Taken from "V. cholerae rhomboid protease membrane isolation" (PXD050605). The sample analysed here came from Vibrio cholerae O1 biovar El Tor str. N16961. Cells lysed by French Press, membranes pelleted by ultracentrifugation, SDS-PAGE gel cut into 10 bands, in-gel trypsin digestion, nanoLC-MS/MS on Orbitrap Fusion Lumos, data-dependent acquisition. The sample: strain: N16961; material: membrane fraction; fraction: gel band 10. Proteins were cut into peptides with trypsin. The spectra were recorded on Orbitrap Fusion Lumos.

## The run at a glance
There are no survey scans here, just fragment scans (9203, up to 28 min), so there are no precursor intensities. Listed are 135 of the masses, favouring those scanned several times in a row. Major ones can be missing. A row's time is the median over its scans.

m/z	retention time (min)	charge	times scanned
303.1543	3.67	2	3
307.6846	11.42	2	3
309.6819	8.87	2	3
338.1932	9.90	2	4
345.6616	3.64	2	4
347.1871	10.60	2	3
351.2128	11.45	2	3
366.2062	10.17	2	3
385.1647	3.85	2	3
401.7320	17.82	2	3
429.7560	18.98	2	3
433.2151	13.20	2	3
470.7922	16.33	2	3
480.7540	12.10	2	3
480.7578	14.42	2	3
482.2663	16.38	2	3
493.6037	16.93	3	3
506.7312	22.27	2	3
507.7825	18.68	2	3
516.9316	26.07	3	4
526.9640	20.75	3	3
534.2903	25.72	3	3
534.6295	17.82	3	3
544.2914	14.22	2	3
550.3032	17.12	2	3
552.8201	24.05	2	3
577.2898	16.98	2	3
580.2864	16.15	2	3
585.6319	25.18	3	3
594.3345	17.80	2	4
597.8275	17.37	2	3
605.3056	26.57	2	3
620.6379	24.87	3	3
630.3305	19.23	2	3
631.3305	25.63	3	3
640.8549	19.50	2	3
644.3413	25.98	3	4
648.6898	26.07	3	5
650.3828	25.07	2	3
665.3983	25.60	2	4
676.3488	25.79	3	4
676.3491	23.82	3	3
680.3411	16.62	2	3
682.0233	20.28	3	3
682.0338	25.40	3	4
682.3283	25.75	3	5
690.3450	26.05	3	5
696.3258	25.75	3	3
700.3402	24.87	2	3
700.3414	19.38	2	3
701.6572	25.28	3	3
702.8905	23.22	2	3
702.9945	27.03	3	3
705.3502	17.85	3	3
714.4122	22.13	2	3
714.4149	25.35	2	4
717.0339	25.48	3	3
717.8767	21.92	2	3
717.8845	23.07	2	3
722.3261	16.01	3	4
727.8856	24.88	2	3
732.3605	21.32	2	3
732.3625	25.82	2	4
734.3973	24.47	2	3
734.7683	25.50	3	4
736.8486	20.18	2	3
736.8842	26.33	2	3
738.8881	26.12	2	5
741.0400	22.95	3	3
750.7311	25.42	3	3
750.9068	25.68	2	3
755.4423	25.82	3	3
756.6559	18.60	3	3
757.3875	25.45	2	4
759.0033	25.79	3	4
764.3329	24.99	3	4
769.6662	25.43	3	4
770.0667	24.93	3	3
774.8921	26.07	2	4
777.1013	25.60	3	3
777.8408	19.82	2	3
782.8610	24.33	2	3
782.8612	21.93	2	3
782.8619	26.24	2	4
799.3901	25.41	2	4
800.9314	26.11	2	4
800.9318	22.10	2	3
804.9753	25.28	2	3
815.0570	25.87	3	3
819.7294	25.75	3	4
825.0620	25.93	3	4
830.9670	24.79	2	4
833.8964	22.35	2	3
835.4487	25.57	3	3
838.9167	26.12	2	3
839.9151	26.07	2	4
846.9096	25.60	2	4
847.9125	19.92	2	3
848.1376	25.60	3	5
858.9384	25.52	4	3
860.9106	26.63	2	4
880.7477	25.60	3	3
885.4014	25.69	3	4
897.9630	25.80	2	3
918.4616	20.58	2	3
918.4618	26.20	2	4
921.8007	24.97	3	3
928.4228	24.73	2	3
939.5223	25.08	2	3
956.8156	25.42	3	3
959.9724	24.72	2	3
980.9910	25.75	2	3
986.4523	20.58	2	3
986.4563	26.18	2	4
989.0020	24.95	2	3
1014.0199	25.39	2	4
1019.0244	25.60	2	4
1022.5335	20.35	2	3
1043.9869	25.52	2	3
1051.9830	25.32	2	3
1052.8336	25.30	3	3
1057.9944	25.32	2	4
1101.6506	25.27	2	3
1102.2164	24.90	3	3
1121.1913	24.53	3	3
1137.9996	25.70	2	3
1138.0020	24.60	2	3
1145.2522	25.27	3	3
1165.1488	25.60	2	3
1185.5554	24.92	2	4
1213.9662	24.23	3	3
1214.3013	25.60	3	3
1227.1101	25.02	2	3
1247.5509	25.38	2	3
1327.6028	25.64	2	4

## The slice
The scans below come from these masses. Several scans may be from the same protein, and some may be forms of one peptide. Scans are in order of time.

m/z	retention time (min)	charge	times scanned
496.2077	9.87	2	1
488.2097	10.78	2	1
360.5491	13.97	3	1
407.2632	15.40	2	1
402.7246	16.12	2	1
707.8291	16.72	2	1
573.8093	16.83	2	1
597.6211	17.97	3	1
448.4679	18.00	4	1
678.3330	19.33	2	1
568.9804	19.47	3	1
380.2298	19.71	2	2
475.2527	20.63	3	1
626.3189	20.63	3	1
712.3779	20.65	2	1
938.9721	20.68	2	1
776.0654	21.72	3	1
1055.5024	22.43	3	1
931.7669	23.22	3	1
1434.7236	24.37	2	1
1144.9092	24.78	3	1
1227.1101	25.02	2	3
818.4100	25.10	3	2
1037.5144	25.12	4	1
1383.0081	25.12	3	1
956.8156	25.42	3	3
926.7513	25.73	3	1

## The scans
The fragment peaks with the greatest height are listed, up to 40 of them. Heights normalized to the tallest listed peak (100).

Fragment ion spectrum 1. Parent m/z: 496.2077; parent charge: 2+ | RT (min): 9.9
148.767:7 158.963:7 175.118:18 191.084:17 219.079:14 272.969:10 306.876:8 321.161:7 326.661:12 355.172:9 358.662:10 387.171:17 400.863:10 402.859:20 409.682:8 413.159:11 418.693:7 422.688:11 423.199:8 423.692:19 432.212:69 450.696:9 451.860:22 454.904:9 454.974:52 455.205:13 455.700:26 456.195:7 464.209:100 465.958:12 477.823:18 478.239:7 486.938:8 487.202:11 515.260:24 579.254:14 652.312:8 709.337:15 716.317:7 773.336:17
Fragment ions:
y1: 175.12
a2: 191.08
b2: 219.08
y6-CH4SO²⁺: 326.66
y7-CH4SO²⁺: 355.17
y6²⁺: 358.66
y7²⁺: 387.17
b4: 413.16
y8²⁺: 422.69
prec-CH4SO²⁺: 464.21
prec-H2O²⁺: 487.20
y5-CH4SO: 515.26
y5: 579.25
y6-CH4SO: 652.31
y7-CH4SO: 709.34
y6: 716.32
y7: 773.34
Putative peptide: M(ox)AGHM(ox)GAER
Chance of being right: 99%
Protein: Large ribosomal subunit protein uL3 (rplC, Q9KNY4)

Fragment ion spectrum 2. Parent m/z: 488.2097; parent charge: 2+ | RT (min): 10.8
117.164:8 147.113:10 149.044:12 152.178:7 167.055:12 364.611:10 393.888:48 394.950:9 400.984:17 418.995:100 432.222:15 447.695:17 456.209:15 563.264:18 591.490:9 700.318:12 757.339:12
Relative to scan 1, the neutral mass is about 16.00 Da lighter. Moved by the same mass: scan 1's y5 to 563.26, y6 to 700.32, y7 to 757.34.
Fragment ions:
y4: 432.22
prec-CH4SO²⁺: 456.21
y5: 563.26
y6: 700.32
y7: 757.34
Putative peptide: M(ox)AGHMGAER
Chance of being right: 99%
Protein: Large ribosomal subunit protein uL3 (rplC, Q9KNY4)

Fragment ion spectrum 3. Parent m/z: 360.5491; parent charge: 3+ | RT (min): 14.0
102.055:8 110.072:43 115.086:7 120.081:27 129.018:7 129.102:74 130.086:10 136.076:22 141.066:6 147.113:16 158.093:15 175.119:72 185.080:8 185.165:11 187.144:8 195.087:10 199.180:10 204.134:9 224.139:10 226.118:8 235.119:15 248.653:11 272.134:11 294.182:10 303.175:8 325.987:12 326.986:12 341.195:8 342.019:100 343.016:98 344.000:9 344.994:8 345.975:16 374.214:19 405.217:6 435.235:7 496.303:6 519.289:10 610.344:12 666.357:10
Fragment ions:
immonium H: 110.07
y1-NH3: 158.09
y1: 175.12
b2-H2O: 226.12
y4²⁺: 248.65
y4: 496.30
y5: 610.34
Putative peptide: DKLINHAIR
Chance of being right: 85%
Alternative assignments: something unlisted [15%]
Protein: DNA mismatch repair protein MutL (mutL, Q9KV13)

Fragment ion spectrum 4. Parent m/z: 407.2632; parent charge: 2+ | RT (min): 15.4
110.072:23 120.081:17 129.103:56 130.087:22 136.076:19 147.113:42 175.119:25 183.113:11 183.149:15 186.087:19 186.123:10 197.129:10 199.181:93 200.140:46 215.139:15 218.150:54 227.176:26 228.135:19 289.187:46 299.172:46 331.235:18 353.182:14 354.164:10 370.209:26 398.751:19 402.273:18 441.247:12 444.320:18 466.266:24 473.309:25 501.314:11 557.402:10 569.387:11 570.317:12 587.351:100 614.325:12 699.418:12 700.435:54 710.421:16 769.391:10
Fragment ions:
y1-H2O: 129.10
y1-NH3: 130.09
y1: 147.11
int(NA): 186.09
a2: 199.18
y2-H2O: 200.14
y2: 218.15
b2: 227.18
int(LN): 228.14
y3: 289.19
int(LNA): 299.17
int(NAIA): 370.21
prec-NH3²⁺: 398.75
y4: 402.27
y5: 473.31
y6: 587.35
y7: 700.44
Putative peptide: ILNAIAAK
Chance of being right: 99%
Protein: Response regulator (VC_1155, Q9KSV1)

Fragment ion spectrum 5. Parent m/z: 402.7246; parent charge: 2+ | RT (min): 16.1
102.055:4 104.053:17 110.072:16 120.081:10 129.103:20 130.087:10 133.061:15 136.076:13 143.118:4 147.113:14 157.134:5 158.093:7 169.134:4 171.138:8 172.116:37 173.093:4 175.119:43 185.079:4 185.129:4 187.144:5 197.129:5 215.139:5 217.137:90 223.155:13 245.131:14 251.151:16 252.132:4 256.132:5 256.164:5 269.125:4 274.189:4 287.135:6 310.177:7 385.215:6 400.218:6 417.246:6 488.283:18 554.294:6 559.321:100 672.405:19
Fragment ions:
immonium E: 102.06
immonium M: 104.05
int(IA-CO): 157.13
y1-NH3: 158.09
y1: 175.12
int(IA): 185.13
a2: 217.14
b2: 245.13
int(IAA): 256.16
y2-NH3: 287.14
y3-NH3: 400.22
y3: 417.25
y4: 488.28
y5: 559.32
y6: 672.41
Putative peptide: MIAALER picked at isotope +1
Chance of being right: 85%
Alternative assignments: something unlisted [15%]
Protein: Protease HtpX (htpX, Q9KSY9)

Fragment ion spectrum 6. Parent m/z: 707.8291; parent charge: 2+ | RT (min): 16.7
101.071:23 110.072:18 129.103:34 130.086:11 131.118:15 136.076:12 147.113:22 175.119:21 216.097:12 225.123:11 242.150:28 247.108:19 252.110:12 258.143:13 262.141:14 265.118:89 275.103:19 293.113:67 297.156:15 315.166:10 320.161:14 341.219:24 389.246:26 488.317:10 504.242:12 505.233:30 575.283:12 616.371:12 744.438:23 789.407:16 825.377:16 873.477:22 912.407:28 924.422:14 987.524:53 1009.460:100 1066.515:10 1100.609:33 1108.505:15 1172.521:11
Fragment ions:
immonium Q: 101.07
y1-H2O: 129.10
y1-NH3: 130.09
immonium Y: 136.08
y1: 147.11
b2-NH3: 225.12
b2: 242.15
y2-NH3: 258.14
y5-NH3²⁺: 315.17
y7: 924.42
y9: 1172.52
Putative peptide: LQTM(ox)YDELEQK picked at isotope +1
Chance of being right: 20%
Alternative assignments: (ac)-SYVGWRSM(ox)DQK [5%]; something unlisted [75%]

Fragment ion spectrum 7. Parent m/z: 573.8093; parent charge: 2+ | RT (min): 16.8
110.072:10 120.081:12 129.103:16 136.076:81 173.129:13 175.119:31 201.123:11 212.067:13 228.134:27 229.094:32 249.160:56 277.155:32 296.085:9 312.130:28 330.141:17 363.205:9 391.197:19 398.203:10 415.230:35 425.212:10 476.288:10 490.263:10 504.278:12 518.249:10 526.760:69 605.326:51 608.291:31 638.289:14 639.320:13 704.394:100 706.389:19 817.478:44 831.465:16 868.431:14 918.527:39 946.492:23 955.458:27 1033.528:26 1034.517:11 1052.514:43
Fragment ions:
a2: 173.13
y1: 175.12
b2: 201.12
y8: 831.47
y9: 946.49
y10: 1033.53
Putative peptide: ISDGNGTLTLR
Chance of being right: 90%
Protein: ATP-dependent DNA helicase RecG (VC_2711, Q9KNM1)
Probably co-isolated: GGIYLYPSTQSHPNGK, 3+, precursor 573.62. Ions: b3 228.13, b4 391.20, y4 415.23, b5 504.28, y6 639.32, y9 955.46, y10 1052.51

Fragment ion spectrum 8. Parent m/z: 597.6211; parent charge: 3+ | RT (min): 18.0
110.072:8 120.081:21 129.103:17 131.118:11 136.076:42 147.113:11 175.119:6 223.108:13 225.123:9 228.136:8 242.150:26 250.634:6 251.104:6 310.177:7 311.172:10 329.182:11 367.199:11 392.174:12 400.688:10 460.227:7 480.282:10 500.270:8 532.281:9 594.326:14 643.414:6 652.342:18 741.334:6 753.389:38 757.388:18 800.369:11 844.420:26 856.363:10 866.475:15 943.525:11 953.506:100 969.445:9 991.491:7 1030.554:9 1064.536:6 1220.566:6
Fragment ions:
immonium H: 110.07
immonium F: 120.08
y1-H2O: 129.10
immonium Y: 136.08
y1: 147.11
b4²⁺: 250.63
y2: 310.18
y3: 367.20
b8-NH3²⁺: 392.17
b8²⁺: 400.69
y4: 480.28
y5: 594.33
y6: 757.39
b8: 800.37
y7: 844.42
y8: 991.49
y11: 1220.57
Putative peptide: KAYHAGGDFSYNLGYK
Chance of being right: 99%
Protein: Outer membrane protein OmpV (ompV, P06111)
Probably co-isolated: IQSITGSVAYR, 2+, precursor 597.83. Ions: y1 175.12, b2 242.15, b3 329.18, y6 652.34, y7 753.39, y8 866.48, y9 953.51

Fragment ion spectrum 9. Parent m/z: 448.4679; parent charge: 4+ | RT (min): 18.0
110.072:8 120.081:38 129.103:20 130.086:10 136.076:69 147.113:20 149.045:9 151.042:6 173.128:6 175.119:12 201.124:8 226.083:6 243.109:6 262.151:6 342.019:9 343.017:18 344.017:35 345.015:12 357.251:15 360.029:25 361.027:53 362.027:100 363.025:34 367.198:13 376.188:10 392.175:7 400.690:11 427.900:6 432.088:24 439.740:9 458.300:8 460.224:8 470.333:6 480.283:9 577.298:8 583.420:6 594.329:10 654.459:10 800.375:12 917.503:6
Same neutral mass as scan 8, at another charge and at about the same time. The peaks in common include scan 8's b8, b8²⁺, y1, y3, y4 and y5.
Fragment ions:
immonium H: 110.07
immonium F: 120.08
y1-H2O: 129.10
y1-NH3: 130.09
immonium Y: 136.08
y1: 147.11
y3: 367.20
b8-NH3²⁺: 392.18
b8²⁺: 400.69
y4: 480.28
y5-NH3: 577.30
y5: 594.33
b8: 800.38
Putative peptide: KAYHAGGDFSYNLGYK
Chance of being right: 90%
Protein: Outer membrane protein OmpV (ompV, P06111)
Probably co-isolated: NQAILPLK, 2+, precursor 448.78. Ions: b2 243.11, y3 357.25, y4 470.33, y5 583.42, y6 654.46

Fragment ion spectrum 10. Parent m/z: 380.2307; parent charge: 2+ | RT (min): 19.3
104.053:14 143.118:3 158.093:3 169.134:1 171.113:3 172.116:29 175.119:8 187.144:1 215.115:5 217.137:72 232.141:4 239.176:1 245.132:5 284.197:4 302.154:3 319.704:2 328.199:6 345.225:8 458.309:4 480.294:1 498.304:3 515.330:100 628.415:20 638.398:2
Fragment ions:
immonium M: 104.05
int(IG-CO): 143.12
y1-NH3: 158.09
int(IG): 171.11
y1: 175.12
y2-NH3: 215.12
a2: 217.14
y2: 232.14
b2: 245.13
int(IGL): 284.20
b3: 302.15
y3-NH3: 328.20
y3: 345.23
y4: 458.31
y5-NH3: 498.30
y5: 515.33
y6: 628.42
Putative peptide: MIGLIGR
Chance of being right: 99%
Protein: Large ribosomal subunit protein uL3 (rplC, Q9KNY4)

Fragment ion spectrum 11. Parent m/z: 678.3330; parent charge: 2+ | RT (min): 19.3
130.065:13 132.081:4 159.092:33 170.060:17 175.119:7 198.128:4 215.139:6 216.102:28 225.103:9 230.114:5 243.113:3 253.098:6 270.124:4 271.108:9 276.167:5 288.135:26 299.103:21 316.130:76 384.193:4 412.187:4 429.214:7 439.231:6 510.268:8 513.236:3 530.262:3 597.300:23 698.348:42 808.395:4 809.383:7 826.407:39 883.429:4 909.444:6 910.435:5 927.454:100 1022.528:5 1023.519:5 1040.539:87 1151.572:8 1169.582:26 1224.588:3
Fragment ions:
immonium W: 159.09
y1: 175.12
int(IT): 215.14
int(TQ): 230.11
y2: 276.17
a2: 288.14
b2: 316.13
b3: 429.21
y3: 439.23
y4: 510.27
b4: 530.26
y5: 597.30
y6: 698.35
y7-H2O: 808.40
y7-NH3: 809.38
y7: 826.41
y8-H2O: 909.44
y8-NH3: 910.44
y8: 927.45
y9-H2O: 1022.53
y9-NH3: 1023.52
y9: 1040.54
y10-H2O: 1151.57
y10: 1169.58
Putative peptide: WEITQTSAYTR
Chance of being right: 99%
Protein: Outer membrane protein OmpV (ompV, P06111)

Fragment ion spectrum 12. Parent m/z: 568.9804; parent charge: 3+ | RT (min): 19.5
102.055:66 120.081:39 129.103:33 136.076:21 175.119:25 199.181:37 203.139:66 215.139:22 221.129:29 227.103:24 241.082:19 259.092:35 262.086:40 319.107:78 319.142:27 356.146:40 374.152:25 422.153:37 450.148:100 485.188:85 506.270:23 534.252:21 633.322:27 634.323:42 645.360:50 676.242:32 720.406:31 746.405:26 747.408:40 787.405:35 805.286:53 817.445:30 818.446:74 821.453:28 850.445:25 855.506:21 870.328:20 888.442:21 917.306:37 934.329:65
Fragment ions:
immonium E: 102.06
y1: 175.12
a2: 199.18
y5: 645.36
y14-H2O²⁺: 787.41
b8: 850.45
y7: 855.51
Putative peptide: LLAEHTGQPIEVIER
Chance of being right: 60%
Alternative assignments: something unlisted [40%]
Protein: ATP-dependent Clp protease proteolytic subunit (clpP, Q9KQS6), if the peptide is right
Probably co-isolated: NGFALVTEER, 2+, precursor 568.29. Ions: b3 319.14, y4 534.25, y5 633.32, y6 746.41, y7 817.45

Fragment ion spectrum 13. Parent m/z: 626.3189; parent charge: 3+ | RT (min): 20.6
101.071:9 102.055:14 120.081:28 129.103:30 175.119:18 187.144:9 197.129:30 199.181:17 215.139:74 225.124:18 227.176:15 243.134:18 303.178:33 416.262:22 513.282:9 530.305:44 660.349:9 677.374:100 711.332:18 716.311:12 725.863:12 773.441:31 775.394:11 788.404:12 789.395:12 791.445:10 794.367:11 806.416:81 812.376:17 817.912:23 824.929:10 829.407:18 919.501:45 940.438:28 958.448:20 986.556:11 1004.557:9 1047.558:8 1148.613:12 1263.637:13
Fragment ions:
immonium Q: 101.07
a1: 102.06
immonium F: 120.08
y1: 175.12
a2: 215.14
b2-H2O: 225.12
b2: 243.13
y3: 303.18
y4: 416.26
y5-NH3: 513.28
y5: 530.31
y6-NH3: 660.35
y6: 677.37
b7-H2O: 711.33
y7-H2O: 788.40
y14²⁺: 789.40
y7: 806.42
b8-H2O: 812.38
y15²⁺: 817.91
y8: 919.50
b9-H2O: 940.44
b9: 958.45
y9: 1047.56
y10: 1148.61
y11: 1263.64
Putative peptide: ELGGEKDTQLEFNLGAR
Chance of being right: 99%
Protein: Outer membrane protein beta-barrel domain-containing protein (VC_A0734, Q9KLK9)

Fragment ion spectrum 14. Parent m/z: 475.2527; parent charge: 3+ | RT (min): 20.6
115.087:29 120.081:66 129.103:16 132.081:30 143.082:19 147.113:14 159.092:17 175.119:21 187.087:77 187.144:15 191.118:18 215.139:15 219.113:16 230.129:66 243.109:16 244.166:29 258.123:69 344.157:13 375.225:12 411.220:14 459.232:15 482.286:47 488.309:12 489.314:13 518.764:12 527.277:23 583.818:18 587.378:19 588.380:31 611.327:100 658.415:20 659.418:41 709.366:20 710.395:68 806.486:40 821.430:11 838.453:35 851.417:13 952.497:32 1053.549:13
Fragment ions:
immonium W: 159.09
y1: 175.12
int(LT-CO): 187.14
int(LT): 215.14
a2: 230.13
int(NQ): 243.11
b2: 258.12
int(TNQ): 344.16
y7-NH3²⁺: 411.22
y4: 482.29
y9-NH3²⁺: 518.76
y9²⁺: 527.28
y10²⁺: 583.82
y5: 611.33
y6: 710.40
y7-NH3: 821.43
y7: 838.45
y8: 952.50
y9: 1053.55
Putative peptide: AWLTNQVEGHLR
Chance of being right: 99%
Protein: Outer membrane protein beta-barrel domain-containing protein (VC_A0734, Q9KLK9)
Probably co-isolated: AAFAVLVEK, 2+, precursor 474.28. Ions: b2 143.08, y1 147.11, y3 375.23, y4 488.31, y5 587.38, y6 658.42

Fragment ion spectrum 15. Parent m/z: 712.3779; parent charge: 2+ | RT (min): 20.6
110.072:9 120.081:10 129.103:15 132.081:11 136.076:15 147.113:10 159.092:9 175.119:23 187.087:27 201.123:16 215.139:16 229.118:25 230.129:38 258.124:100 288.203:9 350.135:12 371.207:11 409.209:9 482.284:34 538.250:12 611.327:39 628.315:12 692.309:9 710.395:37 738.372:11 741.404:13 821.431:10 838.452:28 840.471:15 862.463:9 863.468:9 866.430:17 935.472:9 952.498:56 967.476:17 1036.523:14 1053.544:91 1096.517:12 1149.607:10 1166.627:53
The same neutral mass as scan 14, at another charge and at about the same time. Recurring here: that scan's b2, y1, y4, y5, y6, y7, y8 and y9.
Fragment ions:
immonium H: 110.07
immonium W: 159.09
y1: 175.12
int(LT): 215.14
a2: 230.13
b2: 258.12
y2: 288.20
b3: 371.21
y4: 482.28
y5: 611.33
y6: 710.40
y7-NH3: 821.43
y7: 838.45
y8-NH3: 935.47
y8: 952.50
y9-NH3: 1036.52
y9: 1053.54
y10-NH3: 1149.61
y10: 1166.63
Putative peptide: AWLTNQVEGHLR
Chance of being right: 99%
Protein: Outer membrane protein beta-barrel domain-containing protein (VC_A0734, Q9KLK9)
Probably co-isolated: LDVETGATVEFDK, 2+, precursor 712.35. Ions: y1 147.11, b2 229.12, y3 409.21, y4 538.25, y6 738.37, y8 866.43, y9 967.48, y10 1096.52

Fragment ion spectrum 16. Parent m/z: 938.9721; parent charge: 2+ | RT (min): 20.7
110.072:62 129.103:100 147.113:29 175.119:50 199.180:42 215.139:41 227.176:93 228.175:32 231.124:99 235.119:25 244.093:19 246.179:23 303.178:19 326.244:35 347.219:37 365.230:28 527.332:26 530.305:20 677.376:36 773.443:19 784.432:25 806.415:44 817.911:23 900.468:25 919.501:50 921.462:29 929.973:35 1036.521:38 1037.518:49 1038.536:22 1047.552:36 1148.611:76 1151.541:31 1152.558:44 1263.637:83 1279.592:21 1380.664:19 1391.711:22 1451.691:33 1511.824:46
Same neutral mass as scan 13, in a different charge state and at about the same time. Recurring here: scan 13's y5, y6, y7, y8, y9, y10, y11 and y15²⁺.
Fragment ions:
y1: 175.12
a2: 215.14
int(GGE): 244.09
y3: 303.18
y5: 530.31
y6: 677.38
y7: 806.42
y15²⁺: 817.91
y8: 919.50
prec-H2O²⁺: 929.97
y9: 1047.55
y10: 1148.61
y11: 1263.64
y12: 1391.71
Putative peptide: ELGGEKDTQLEFNLGAR
Chance of being right: 99%
Protein: Outer membrane protein beta-barrel domain-containing protein (VC_A0734, Q9KLK9)
Probably co-isolated: ILVVADINHDEQPALAR, 2+, precursor 937.51. Ions: b2 227.18, b3 326.24, y5 527.33, y7 784.43, y9 1036.52

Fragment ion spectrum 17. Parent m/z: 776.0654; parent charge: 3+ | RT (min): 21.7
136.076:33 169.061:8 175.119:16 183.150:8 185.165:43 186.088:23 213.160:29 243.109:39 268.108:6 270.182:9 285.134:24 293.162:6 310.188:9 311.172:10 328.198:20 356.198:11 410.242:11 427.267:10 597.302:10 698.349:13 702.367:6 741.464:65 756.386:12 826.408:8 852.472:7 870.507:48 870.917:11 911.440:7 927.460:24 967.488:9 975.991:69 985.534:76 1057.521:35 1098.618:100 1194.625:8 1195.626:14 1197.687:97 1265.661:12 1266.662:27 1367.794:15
Compared with scan 11, this peptide measures about 970.52 Da heavier. Shared peaks include that scan's y1, y5, y6, y7 and y8.
Fragment ions:
immonium Y: 136.08
y1: 175.12
a2: 185.17
b2: 213.16
y5: 597.30
y6: 698.35
y12²⁺: 756.39
y7: 826.41
y14²⁺: 870.92
y8: 927.46
y16²⁺: 975.99
y17²⁺: 1057.52
Putative peptide: LVYPINDRWEITQTSAYTR
Chance of being right: 99%
Protein: Outer membrane protein OmpV (ompV, P06111)
Probably co-isolated: GQGIVLDEPSVVAIR, 2+, precursor 776.94. Ions: b2 186.09, b3 243.11, y7 741.46, y8 870.51, y9 985.53, y10 1098.62, y11 1197.69, y13 1367.79

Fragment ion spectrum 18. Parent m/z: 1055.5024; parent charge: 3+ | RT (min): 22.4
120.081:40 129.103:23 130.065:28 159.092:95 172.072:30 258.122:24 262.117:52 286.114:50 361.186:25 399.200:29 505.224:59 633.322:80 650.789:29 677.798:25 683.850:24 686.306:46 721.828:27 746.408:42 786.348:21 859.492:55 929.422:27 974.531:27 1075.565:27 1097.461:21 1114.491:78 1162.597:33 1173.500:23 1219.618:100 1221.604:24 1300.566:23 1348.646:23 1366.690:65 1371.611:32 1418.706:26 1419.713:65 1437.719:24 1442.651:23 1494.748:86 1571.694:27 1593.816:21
Fragment ions:
immonium F: 120.08
y1-H2O: 129.10
immonium W: 159.09
b2: 172.07
a3: 258.12
b3: 286.11
b4: 399.20
y4: 505.22
y5: 633.32
b11²⁺: 650.79
b12-NH3²⁺: 677.80
y12²⁺: 683.85
b12²⁺: 686.31
b13²⁺: 721.83
y6: 746.41
b14²⁺: 786.35
y7: 859.49
b8: 929.42
y9: 1075.57
b10-NH3: 1097.46
b10: 1114.49
y10: 1162.60
y11: 1219.62
b11: 1300.57
y12: 1366.69
b12: 1371.61
y13-H2O: 1419.71
y13: 1437.72
b13: 1442.65
y14: 1494.75
b14: 1571.69
y15: 1593.82
Putative peptide: NGNIYTHEGQWAAEVGAFGSTDLLKDQDK
Chance of being right: 99%
Protein: Outer membrane protein OmpV (ompV, P06111)

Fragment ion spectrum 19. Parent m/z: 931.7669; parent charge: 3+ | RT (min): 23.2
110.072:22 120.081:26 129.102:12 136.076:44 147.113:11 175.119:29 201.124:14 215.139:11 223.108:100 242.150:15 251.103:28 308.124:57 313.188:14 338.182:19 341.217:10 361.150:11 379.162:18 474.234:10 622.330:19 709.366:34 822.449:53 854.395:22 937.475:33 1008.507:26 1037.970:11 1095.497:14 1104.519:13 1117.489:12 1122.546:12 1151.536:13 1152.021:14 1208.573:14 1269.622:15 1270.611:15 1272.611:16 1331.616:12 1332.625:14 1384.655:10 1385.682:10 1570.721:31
Fragment ions:
immonium H: 110.07
immonium F: 120.08
immonium Y: 136.08
y1: 175.12
int(LS): 201.12
a2: 223.11
int(GAL): 242.15
b2: 251.10
b3: 308.12
y2: 338.18
int(LLN): 341.22
b4-H2O: 361.15
b4: 379.16
b5-H2O: 474.23
y5: 622.33
y6: 709.37
y7: 822.45
y15²⁺: 854.40
y8: 937.48
y9: 1008.51
y18²⁺: 1037.97
y10: 1122.55
y20²⁺: 1151.54
y11: 1269.62
y12: 1384.66
y14: 1570.72
Putative peptide: SYGALLNFGYHGEDFNADLSGLNYR
Chance of being right: 99%
Protein: Outer membrane protein OmpV (ompV, P06111)

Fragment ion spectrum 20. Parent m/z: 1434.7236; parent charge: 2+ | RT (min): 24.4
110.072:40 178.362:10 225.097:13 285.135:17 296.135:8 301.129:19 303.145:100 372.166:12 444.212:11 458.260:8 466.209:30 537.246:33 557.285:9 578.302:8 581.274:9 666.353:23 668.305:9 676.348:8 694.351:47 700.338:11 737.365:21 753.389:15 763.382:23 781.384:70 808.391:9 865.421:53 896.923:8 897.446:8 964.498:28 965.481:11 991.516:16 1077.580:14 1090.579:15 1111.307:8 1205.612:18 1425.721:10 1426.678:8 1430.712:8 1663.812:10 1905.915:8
Fragment ions:
immonium H: 110.07
int(HS): 225.10
y2-H2O: 285.14
int(AHS): 296.14
int(YH): 301.13
y2: 303.15
int(AYH): 372.17
y3: 466.21
y4: 537.25
b6: 557.29
a7: 666.35
b7-H2O: 676.35
b7: 694.35
y6: 737.37
y13²⁺: 753.39
b8-H2O: 763.38
b8: 781.38
y7: 808.39
y8: 865.42
y9: 964.50
b10: 991.52
y10: 1077.58
b11: 1090.58
b12: 1205.61
prec-H2O²⁺: 1425.72
y15: 1663.81
Putative peptide: LGSDIAHSPIVDSANQWLVGATVAYHF
Chance of being right: 99%
Protein: Outer membrane protein OmpV (ompV, P06111)

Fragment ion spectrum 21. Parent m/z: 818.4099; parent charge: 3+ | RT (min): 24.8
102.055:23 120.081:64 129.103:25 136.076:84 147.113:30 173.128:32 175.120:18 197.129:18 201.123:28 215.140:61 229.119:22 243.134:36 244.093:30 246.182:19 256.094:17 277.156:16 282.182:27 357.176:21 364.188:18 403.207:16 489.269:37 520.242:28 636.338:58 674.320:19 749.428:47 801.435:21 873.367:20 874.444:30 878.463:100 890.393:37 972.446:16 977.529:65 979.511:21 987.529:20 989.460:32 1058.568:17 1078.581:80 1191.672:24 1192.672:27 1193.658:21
Fragment ions:
immonium E: 102.06
immonium F: 120.08
y1-H2O: 129.10
y1: 147.11
int(TV-CO): 173.13
int(TV): 201.12
a2: 215.14
int(VE): 229.12
b2: 243.13
int(EN): 244.09
y2: 246.18
b3: 357.18
y4: 489.27
y5: 636.34
y6: 749.43
b8-NH3: 873.37
y7: 878.46
b8: 890.39
b9-NH3: 972.45
y8: 977.53
b9: 989.46
y9: 1078.58
y10: 1191.67
y10+i: 1192.67
Putative peptide: LENGEEFAVGSELTVELFNEVK
Chance of being right: 99%
Protein: Large ribosomal subunit protein uL3 (rplC, Q9KNY4)

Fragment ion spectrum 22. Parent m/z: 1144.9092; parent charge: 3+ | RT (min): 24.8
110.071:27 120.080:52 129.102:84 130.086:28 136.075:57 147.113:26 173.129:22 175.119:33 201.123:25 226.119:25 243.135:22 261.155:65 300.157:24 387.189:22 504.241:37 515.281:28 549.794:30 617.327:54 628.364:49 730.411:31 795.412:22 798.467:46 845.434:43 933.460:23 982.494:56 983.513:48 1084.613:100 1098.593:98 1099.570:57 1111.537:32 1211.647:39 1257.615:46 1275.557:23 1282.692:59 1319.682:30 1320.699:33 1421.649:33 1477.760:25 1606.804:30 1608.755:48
Fragment ions:
immonium H: 110.07
immonium F: 120.08
y1-H2O: 129.10
y1-NH3: 130.09
immonium Y: 136.08
y1: 147.11
int(TV-CO): 173.13
int(TV): 201.12
y2: 261.16
y5-H2O²⁺: 300.16
int(ATVD): 387.19
y4: 504.24
b5: 515.28
b11²⁺: 549.79
y5: 617.33
b6: 628.36
y6: 730.41
b8: 798.47
y7: 845.43
y16²⁺: 933.46
y8: 982.49
b11: 1098.59
y20²⁺: 1111.54
b12: 1211.65
y10: 1257.62
b13: 1282.69
y13: 1608.76
Putative peptide: KATVDLGLNADIALGDGTVSTYFQHDILNENK
Chance of being right: 99%
Protein: Outer membrane protein OmpV (ompV, P06111)

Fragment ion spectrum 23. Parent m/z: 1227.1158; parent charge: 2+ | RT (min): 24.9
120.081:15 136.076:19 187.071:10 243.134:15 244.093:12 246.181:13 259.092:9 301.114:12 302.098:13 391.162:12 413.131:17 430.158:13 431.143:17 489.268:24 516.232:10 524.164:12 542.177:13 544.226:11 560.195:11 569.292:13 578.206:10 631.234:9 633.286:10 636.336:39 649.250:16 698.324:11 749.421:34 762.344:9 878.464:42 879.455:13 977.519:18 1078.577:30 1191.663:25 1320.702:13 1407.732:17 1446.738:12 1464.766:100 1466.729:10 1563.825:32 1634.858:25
The same neutral mass as scan 21, at another charge and at about the same time. Shared peaks include that scan's y2, y4, y5, y6, y7, y8, y9 and y10.
Fragment ions:
immonium F: 120.08
int(GE): 187.07
b2: 243.13
int(EN): 244.09
y2: 246.18
int(EE): 259.09
int(ENG): 301.11
int(FNE): 391.16
int(ENGE): 430.16
y4: 489.27
y5: 636.34
y6: 749.42
y7: 878.46
y8: 977.52
y9: 1078.58
y10: 1191.66
y11: 1320.70
y12: 1407.73
y13-H2O: 1446.74
y13: 1464.77
y14: 1563.83
y15: 1634.86
Putative peptide: LENGEEFAVGSELTVELFNEVK
Chance of being right: 90%
Protein: Large ribosomal subunit protein uL3 (rplC, Q9KNY4)

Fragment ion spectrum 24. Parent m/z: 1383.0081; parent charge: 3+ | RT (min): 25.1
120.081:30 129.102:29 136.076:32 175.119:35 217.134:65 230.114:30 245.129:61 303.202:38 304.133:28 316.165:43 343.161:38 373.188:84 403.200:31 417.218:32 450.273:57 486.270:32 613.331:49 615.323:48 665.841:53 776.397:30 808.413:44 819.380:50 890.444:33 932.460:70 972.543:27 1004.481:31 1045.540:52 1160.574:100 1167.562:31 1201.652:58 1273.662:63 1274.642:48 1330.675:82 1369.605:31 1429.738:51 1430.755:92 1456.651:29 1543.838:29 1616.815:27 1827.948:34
Fragment ions:
immonium F: 120.08
y1-H2O: 129.10
immonium Y: 136.08
int(PF-CO): 217.13
int(PF): 245.13
y3: 303.20
int(PFA): 316.17
int(GVAD): 343.16
int(PFAG): 373.19
y4: 450.27
int(PFAGI): 486.27
y5: 613.33
b12²⁺: 665.84
y6: 776.40
b15²⁺: 808.41
b7: 819.38
y7: 890.44
b8: 932.46
y8: 1004.48
b9: 1045.54
b10: 1160.57
y9: 1167.56
b11: 1273.66
b12: 1330.68
y11: 1369.61
b13: 1429.74
y12: 1456.65
b17: 1827.95
Putative peptide: TGVNYFHIIDLGVADLVPFAGISYQSSDYNNYYFGVK
Chance of being right: 99%
Protein: Outer membrane protein OmpV (ompV, P06111)

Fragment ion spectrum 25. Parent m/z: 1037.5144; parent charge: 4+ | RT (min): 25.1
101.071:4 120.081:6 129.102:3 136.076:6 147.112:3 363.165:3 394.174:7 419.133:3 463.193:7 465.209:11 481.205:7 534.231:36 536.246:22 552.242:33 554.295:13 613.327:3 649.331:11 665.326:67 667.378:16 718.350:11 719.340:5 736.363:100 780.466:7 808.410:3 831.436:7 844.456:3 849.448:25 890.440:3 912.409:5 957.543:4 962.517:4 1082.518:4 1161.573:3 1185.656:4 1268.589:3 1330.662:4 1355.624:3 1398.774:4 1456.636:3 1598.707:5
The same neutral mass as scan 24, in a different charge state and at about the same time. The peaks in common include scan 24's b12, b15²⁺, y5, y7 and y12.
Fragment ions:
immonium Q: 101.07
immonium F: 120.08
y1-H2O: 129.10
immonium Y: 136.08
y1: 147.11
y5: 613.33
b15²⁺: 808.41
y7: 890.44
b12: 1330.66
y12: 1456.64
Putative peptide: TGVNYFHIIDLGVADLVPFAGISYQSSDYNNYYFGVK
Chance of being right: 60%
Alternative assignments: something unlisted [40%]
Protein: Outer membrane protein OmpV (ompV, P06111), if the peptide is right

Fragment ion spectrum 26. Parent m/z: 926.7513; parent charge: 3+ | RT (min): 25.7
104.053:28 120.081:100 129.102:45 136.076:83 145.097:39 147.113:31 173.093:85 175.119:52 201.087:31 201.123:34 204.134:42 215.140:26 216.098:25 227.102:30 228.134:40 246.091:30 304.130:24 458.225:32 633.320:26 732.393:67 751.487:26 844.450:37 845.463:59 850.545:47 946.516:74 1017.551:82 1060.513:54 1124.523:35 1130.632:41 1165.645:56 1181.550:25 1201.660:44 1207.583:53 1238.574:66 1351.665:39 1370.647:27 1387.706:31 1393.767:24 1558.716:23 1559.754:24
Fragment ions:
immonium M: 104.05
immonium F: 120.08
immonium Y: 136.08
a2: 145.10
b2: 173.09
y1: 175.12
b3: 304.13
y7: 844.45
y9: 1060.51
y10: 1207.58
y11: 1370.65
y13: 1558.72
Putative peptide: TAMNPESGGVEFSTYFTDNSHFIAR
Chance of being right: 90%
Protein: Outer membrane protein beta-barrel domain-containing protein (VC_A0734, Q9KLK9)
Probably co-isolated: ASRPLLIVAEDVEGEALATLVVNNMR, 3+, precursor 927.50. Ions: y7 845.46, b8 850.55, y8 946.52, y9 1017.55, y10 1130.63, b13 1393.77

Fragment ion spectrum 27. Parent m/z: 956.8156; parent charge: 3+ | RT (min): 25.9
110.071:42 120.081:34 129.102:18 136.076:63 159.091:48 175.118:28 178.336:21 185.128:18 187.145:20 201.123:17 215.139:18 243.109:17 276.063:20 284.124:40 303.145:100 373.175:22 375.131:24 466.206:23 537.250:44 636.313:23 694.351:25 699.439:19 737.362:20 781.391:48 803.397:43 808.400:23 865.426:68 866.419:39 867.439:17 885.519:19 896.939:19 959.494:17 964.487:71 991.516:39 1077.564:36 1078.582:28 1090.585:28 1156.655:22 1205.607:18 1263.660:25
The same neutral mass as scan 20, at another charge, but 2 min later. The peaks in common include that scan's y2, y3, y4, y6, y7, y8, y9 and y10.
Fragment ions:
immonium H: 110.07
immonium F: 120.08
immonium Y: 136.08
immonium W: 159.09
int(IA): 185.13
int(TV): 201.12
int(NQ): 243.11
y2: 303.15
b4: 373.18
y3: 466.21
y4: 537.25
y5: 636.31
b7: 694.35
y6: 737.36
b8: 781.39
b16²⁺: 803.40
y7: 808.40
y8: 865.43
y9: 964.49
b10: 991.52
y10: 1077.56
b11: 1090.59
b12: 1205.61
y11: 1263.66
Putative peptide: LGSDIAHSPIVDSANQWLVGATVAYHF
Chance of being right: 99%
Protein: Outer membrane protein OmpV (ompV, P06111)

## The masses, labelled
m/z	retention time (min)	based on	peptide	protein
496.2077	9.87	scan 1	M(ox)AGHM(ox)GAER	rplC
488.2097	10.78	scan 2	M(ox)AGHMGAER	rplC
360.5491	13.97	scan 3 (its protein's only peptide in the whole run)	DKLINHAIR	mutL (rests on one peptide)
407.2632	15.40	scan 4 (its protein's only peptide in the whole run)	ILNAIAAK	Response regulator (Q9KSV1) (rests on one peptide)
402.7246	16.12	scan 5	MIAALER picked at isotope +1	htpX
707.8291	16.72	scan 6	LQTM(ox)YDELEQK picked at isotope +1 (only a guess)	-
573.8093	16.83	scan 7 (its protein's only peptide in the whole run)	ISDGNGTLTLR	ATP-dependent DNA helicase RecG (Q9KNM1) (rests on one peptide)
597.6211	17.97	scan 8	KAYHAGGDFSYNLGYK	ompV
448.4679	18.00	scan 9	KAYHAGGDFSYNLGYK	ompV
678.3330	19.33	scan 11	WEITQTSAYTR	ompV
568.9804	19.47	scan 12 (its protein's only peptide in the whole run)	LLAEHTGQPIEVIER (uncertain)	clpP, if the peptide is right (rests on one peptide)
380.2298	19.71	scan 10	MIGLIGR	rplC
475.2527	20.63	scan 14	AWLTNQVEGHLR	Outer membrane protein beta-barrel domain-containing protein (Q9KLK9)
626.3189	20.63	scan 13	ELGGEKDTQLEFNLGAR	Outer membrane protein beta-barrel domain-containing protein (Q9KLK9)
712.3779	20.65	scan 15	AWLTNQVEGHLR	Outer membrane protein beta-barrel domain-containing protein (Q9KLK9)
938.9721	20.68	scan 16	ELGGEKDTQLEFNLGAR	Outer membrane protein beta-barrel domain-containing protein (Q9KLK9)
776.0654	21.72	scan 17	LVYPINDRWEITQTSAYTR	ompV
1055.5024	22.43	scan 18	NGNIYTHEGQWAAEVGAFGSTDLLKDQDK	ompV
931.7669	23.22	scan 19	SYGALLNFGYHGEDFNADLSGLNYR	ompV
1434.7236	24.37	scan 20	LGSDIAHSPIVDSANQWLVGATVAYHF	ompV
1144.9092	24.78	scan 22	KATVDLGLNADIALGDGTVSTYFQHDILNENK	ompV
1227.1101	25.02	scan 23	LENGEEFAVGSELTVELFNEVK	rplC
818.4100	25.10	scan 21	LENGEEFAVGSELTVELFNEVK	rplC
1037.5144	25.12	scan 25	TGVNYFHIIDLGVADLVPFAGISYQSSDYNNYYFGVK (uncertain)	ompV, if the peptide is right
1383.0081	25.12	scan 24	TGVNYFHIIDLGVADLVPFAGISYQSSDYNNYYFGVK	ompV
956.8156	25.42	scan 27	LGSDIAHSPIVDSANQWLVGATVAYHF	ompV
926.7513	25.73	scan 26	TAMNPESGGVEFSTYFTDNSHFIAR	Outer membrane protein beta-barrel domain-containing protein (Q9KLK9)

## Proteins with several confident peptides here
- Scans 1, 2, 10, 21 and 23: 3 peptides of Large ribosomal subunit protein uL3 (rplC, Q9KNY4). These scans cover residues 1-7, 84-105 and 161-169 of its 209 residues.
- Scans 8, 9, 11, 17, 18, 19, 20, 22, 24 and 27: 8 peptides of Outer membrane protein OmpV (ompV, P06111). These scans cover residues 26-79, 116-147, 151-187 and 196-257 of its 257 residues. Scan 25 may belong here too.
- Scans 13, 14, 15, 16 and 26: 3 peptides of Outer membrane protein beta-barrel domain-containing protein (VC_A0734, Q9KLK9). These scans cover residues 40-64 and 105-133 of its 179 residues.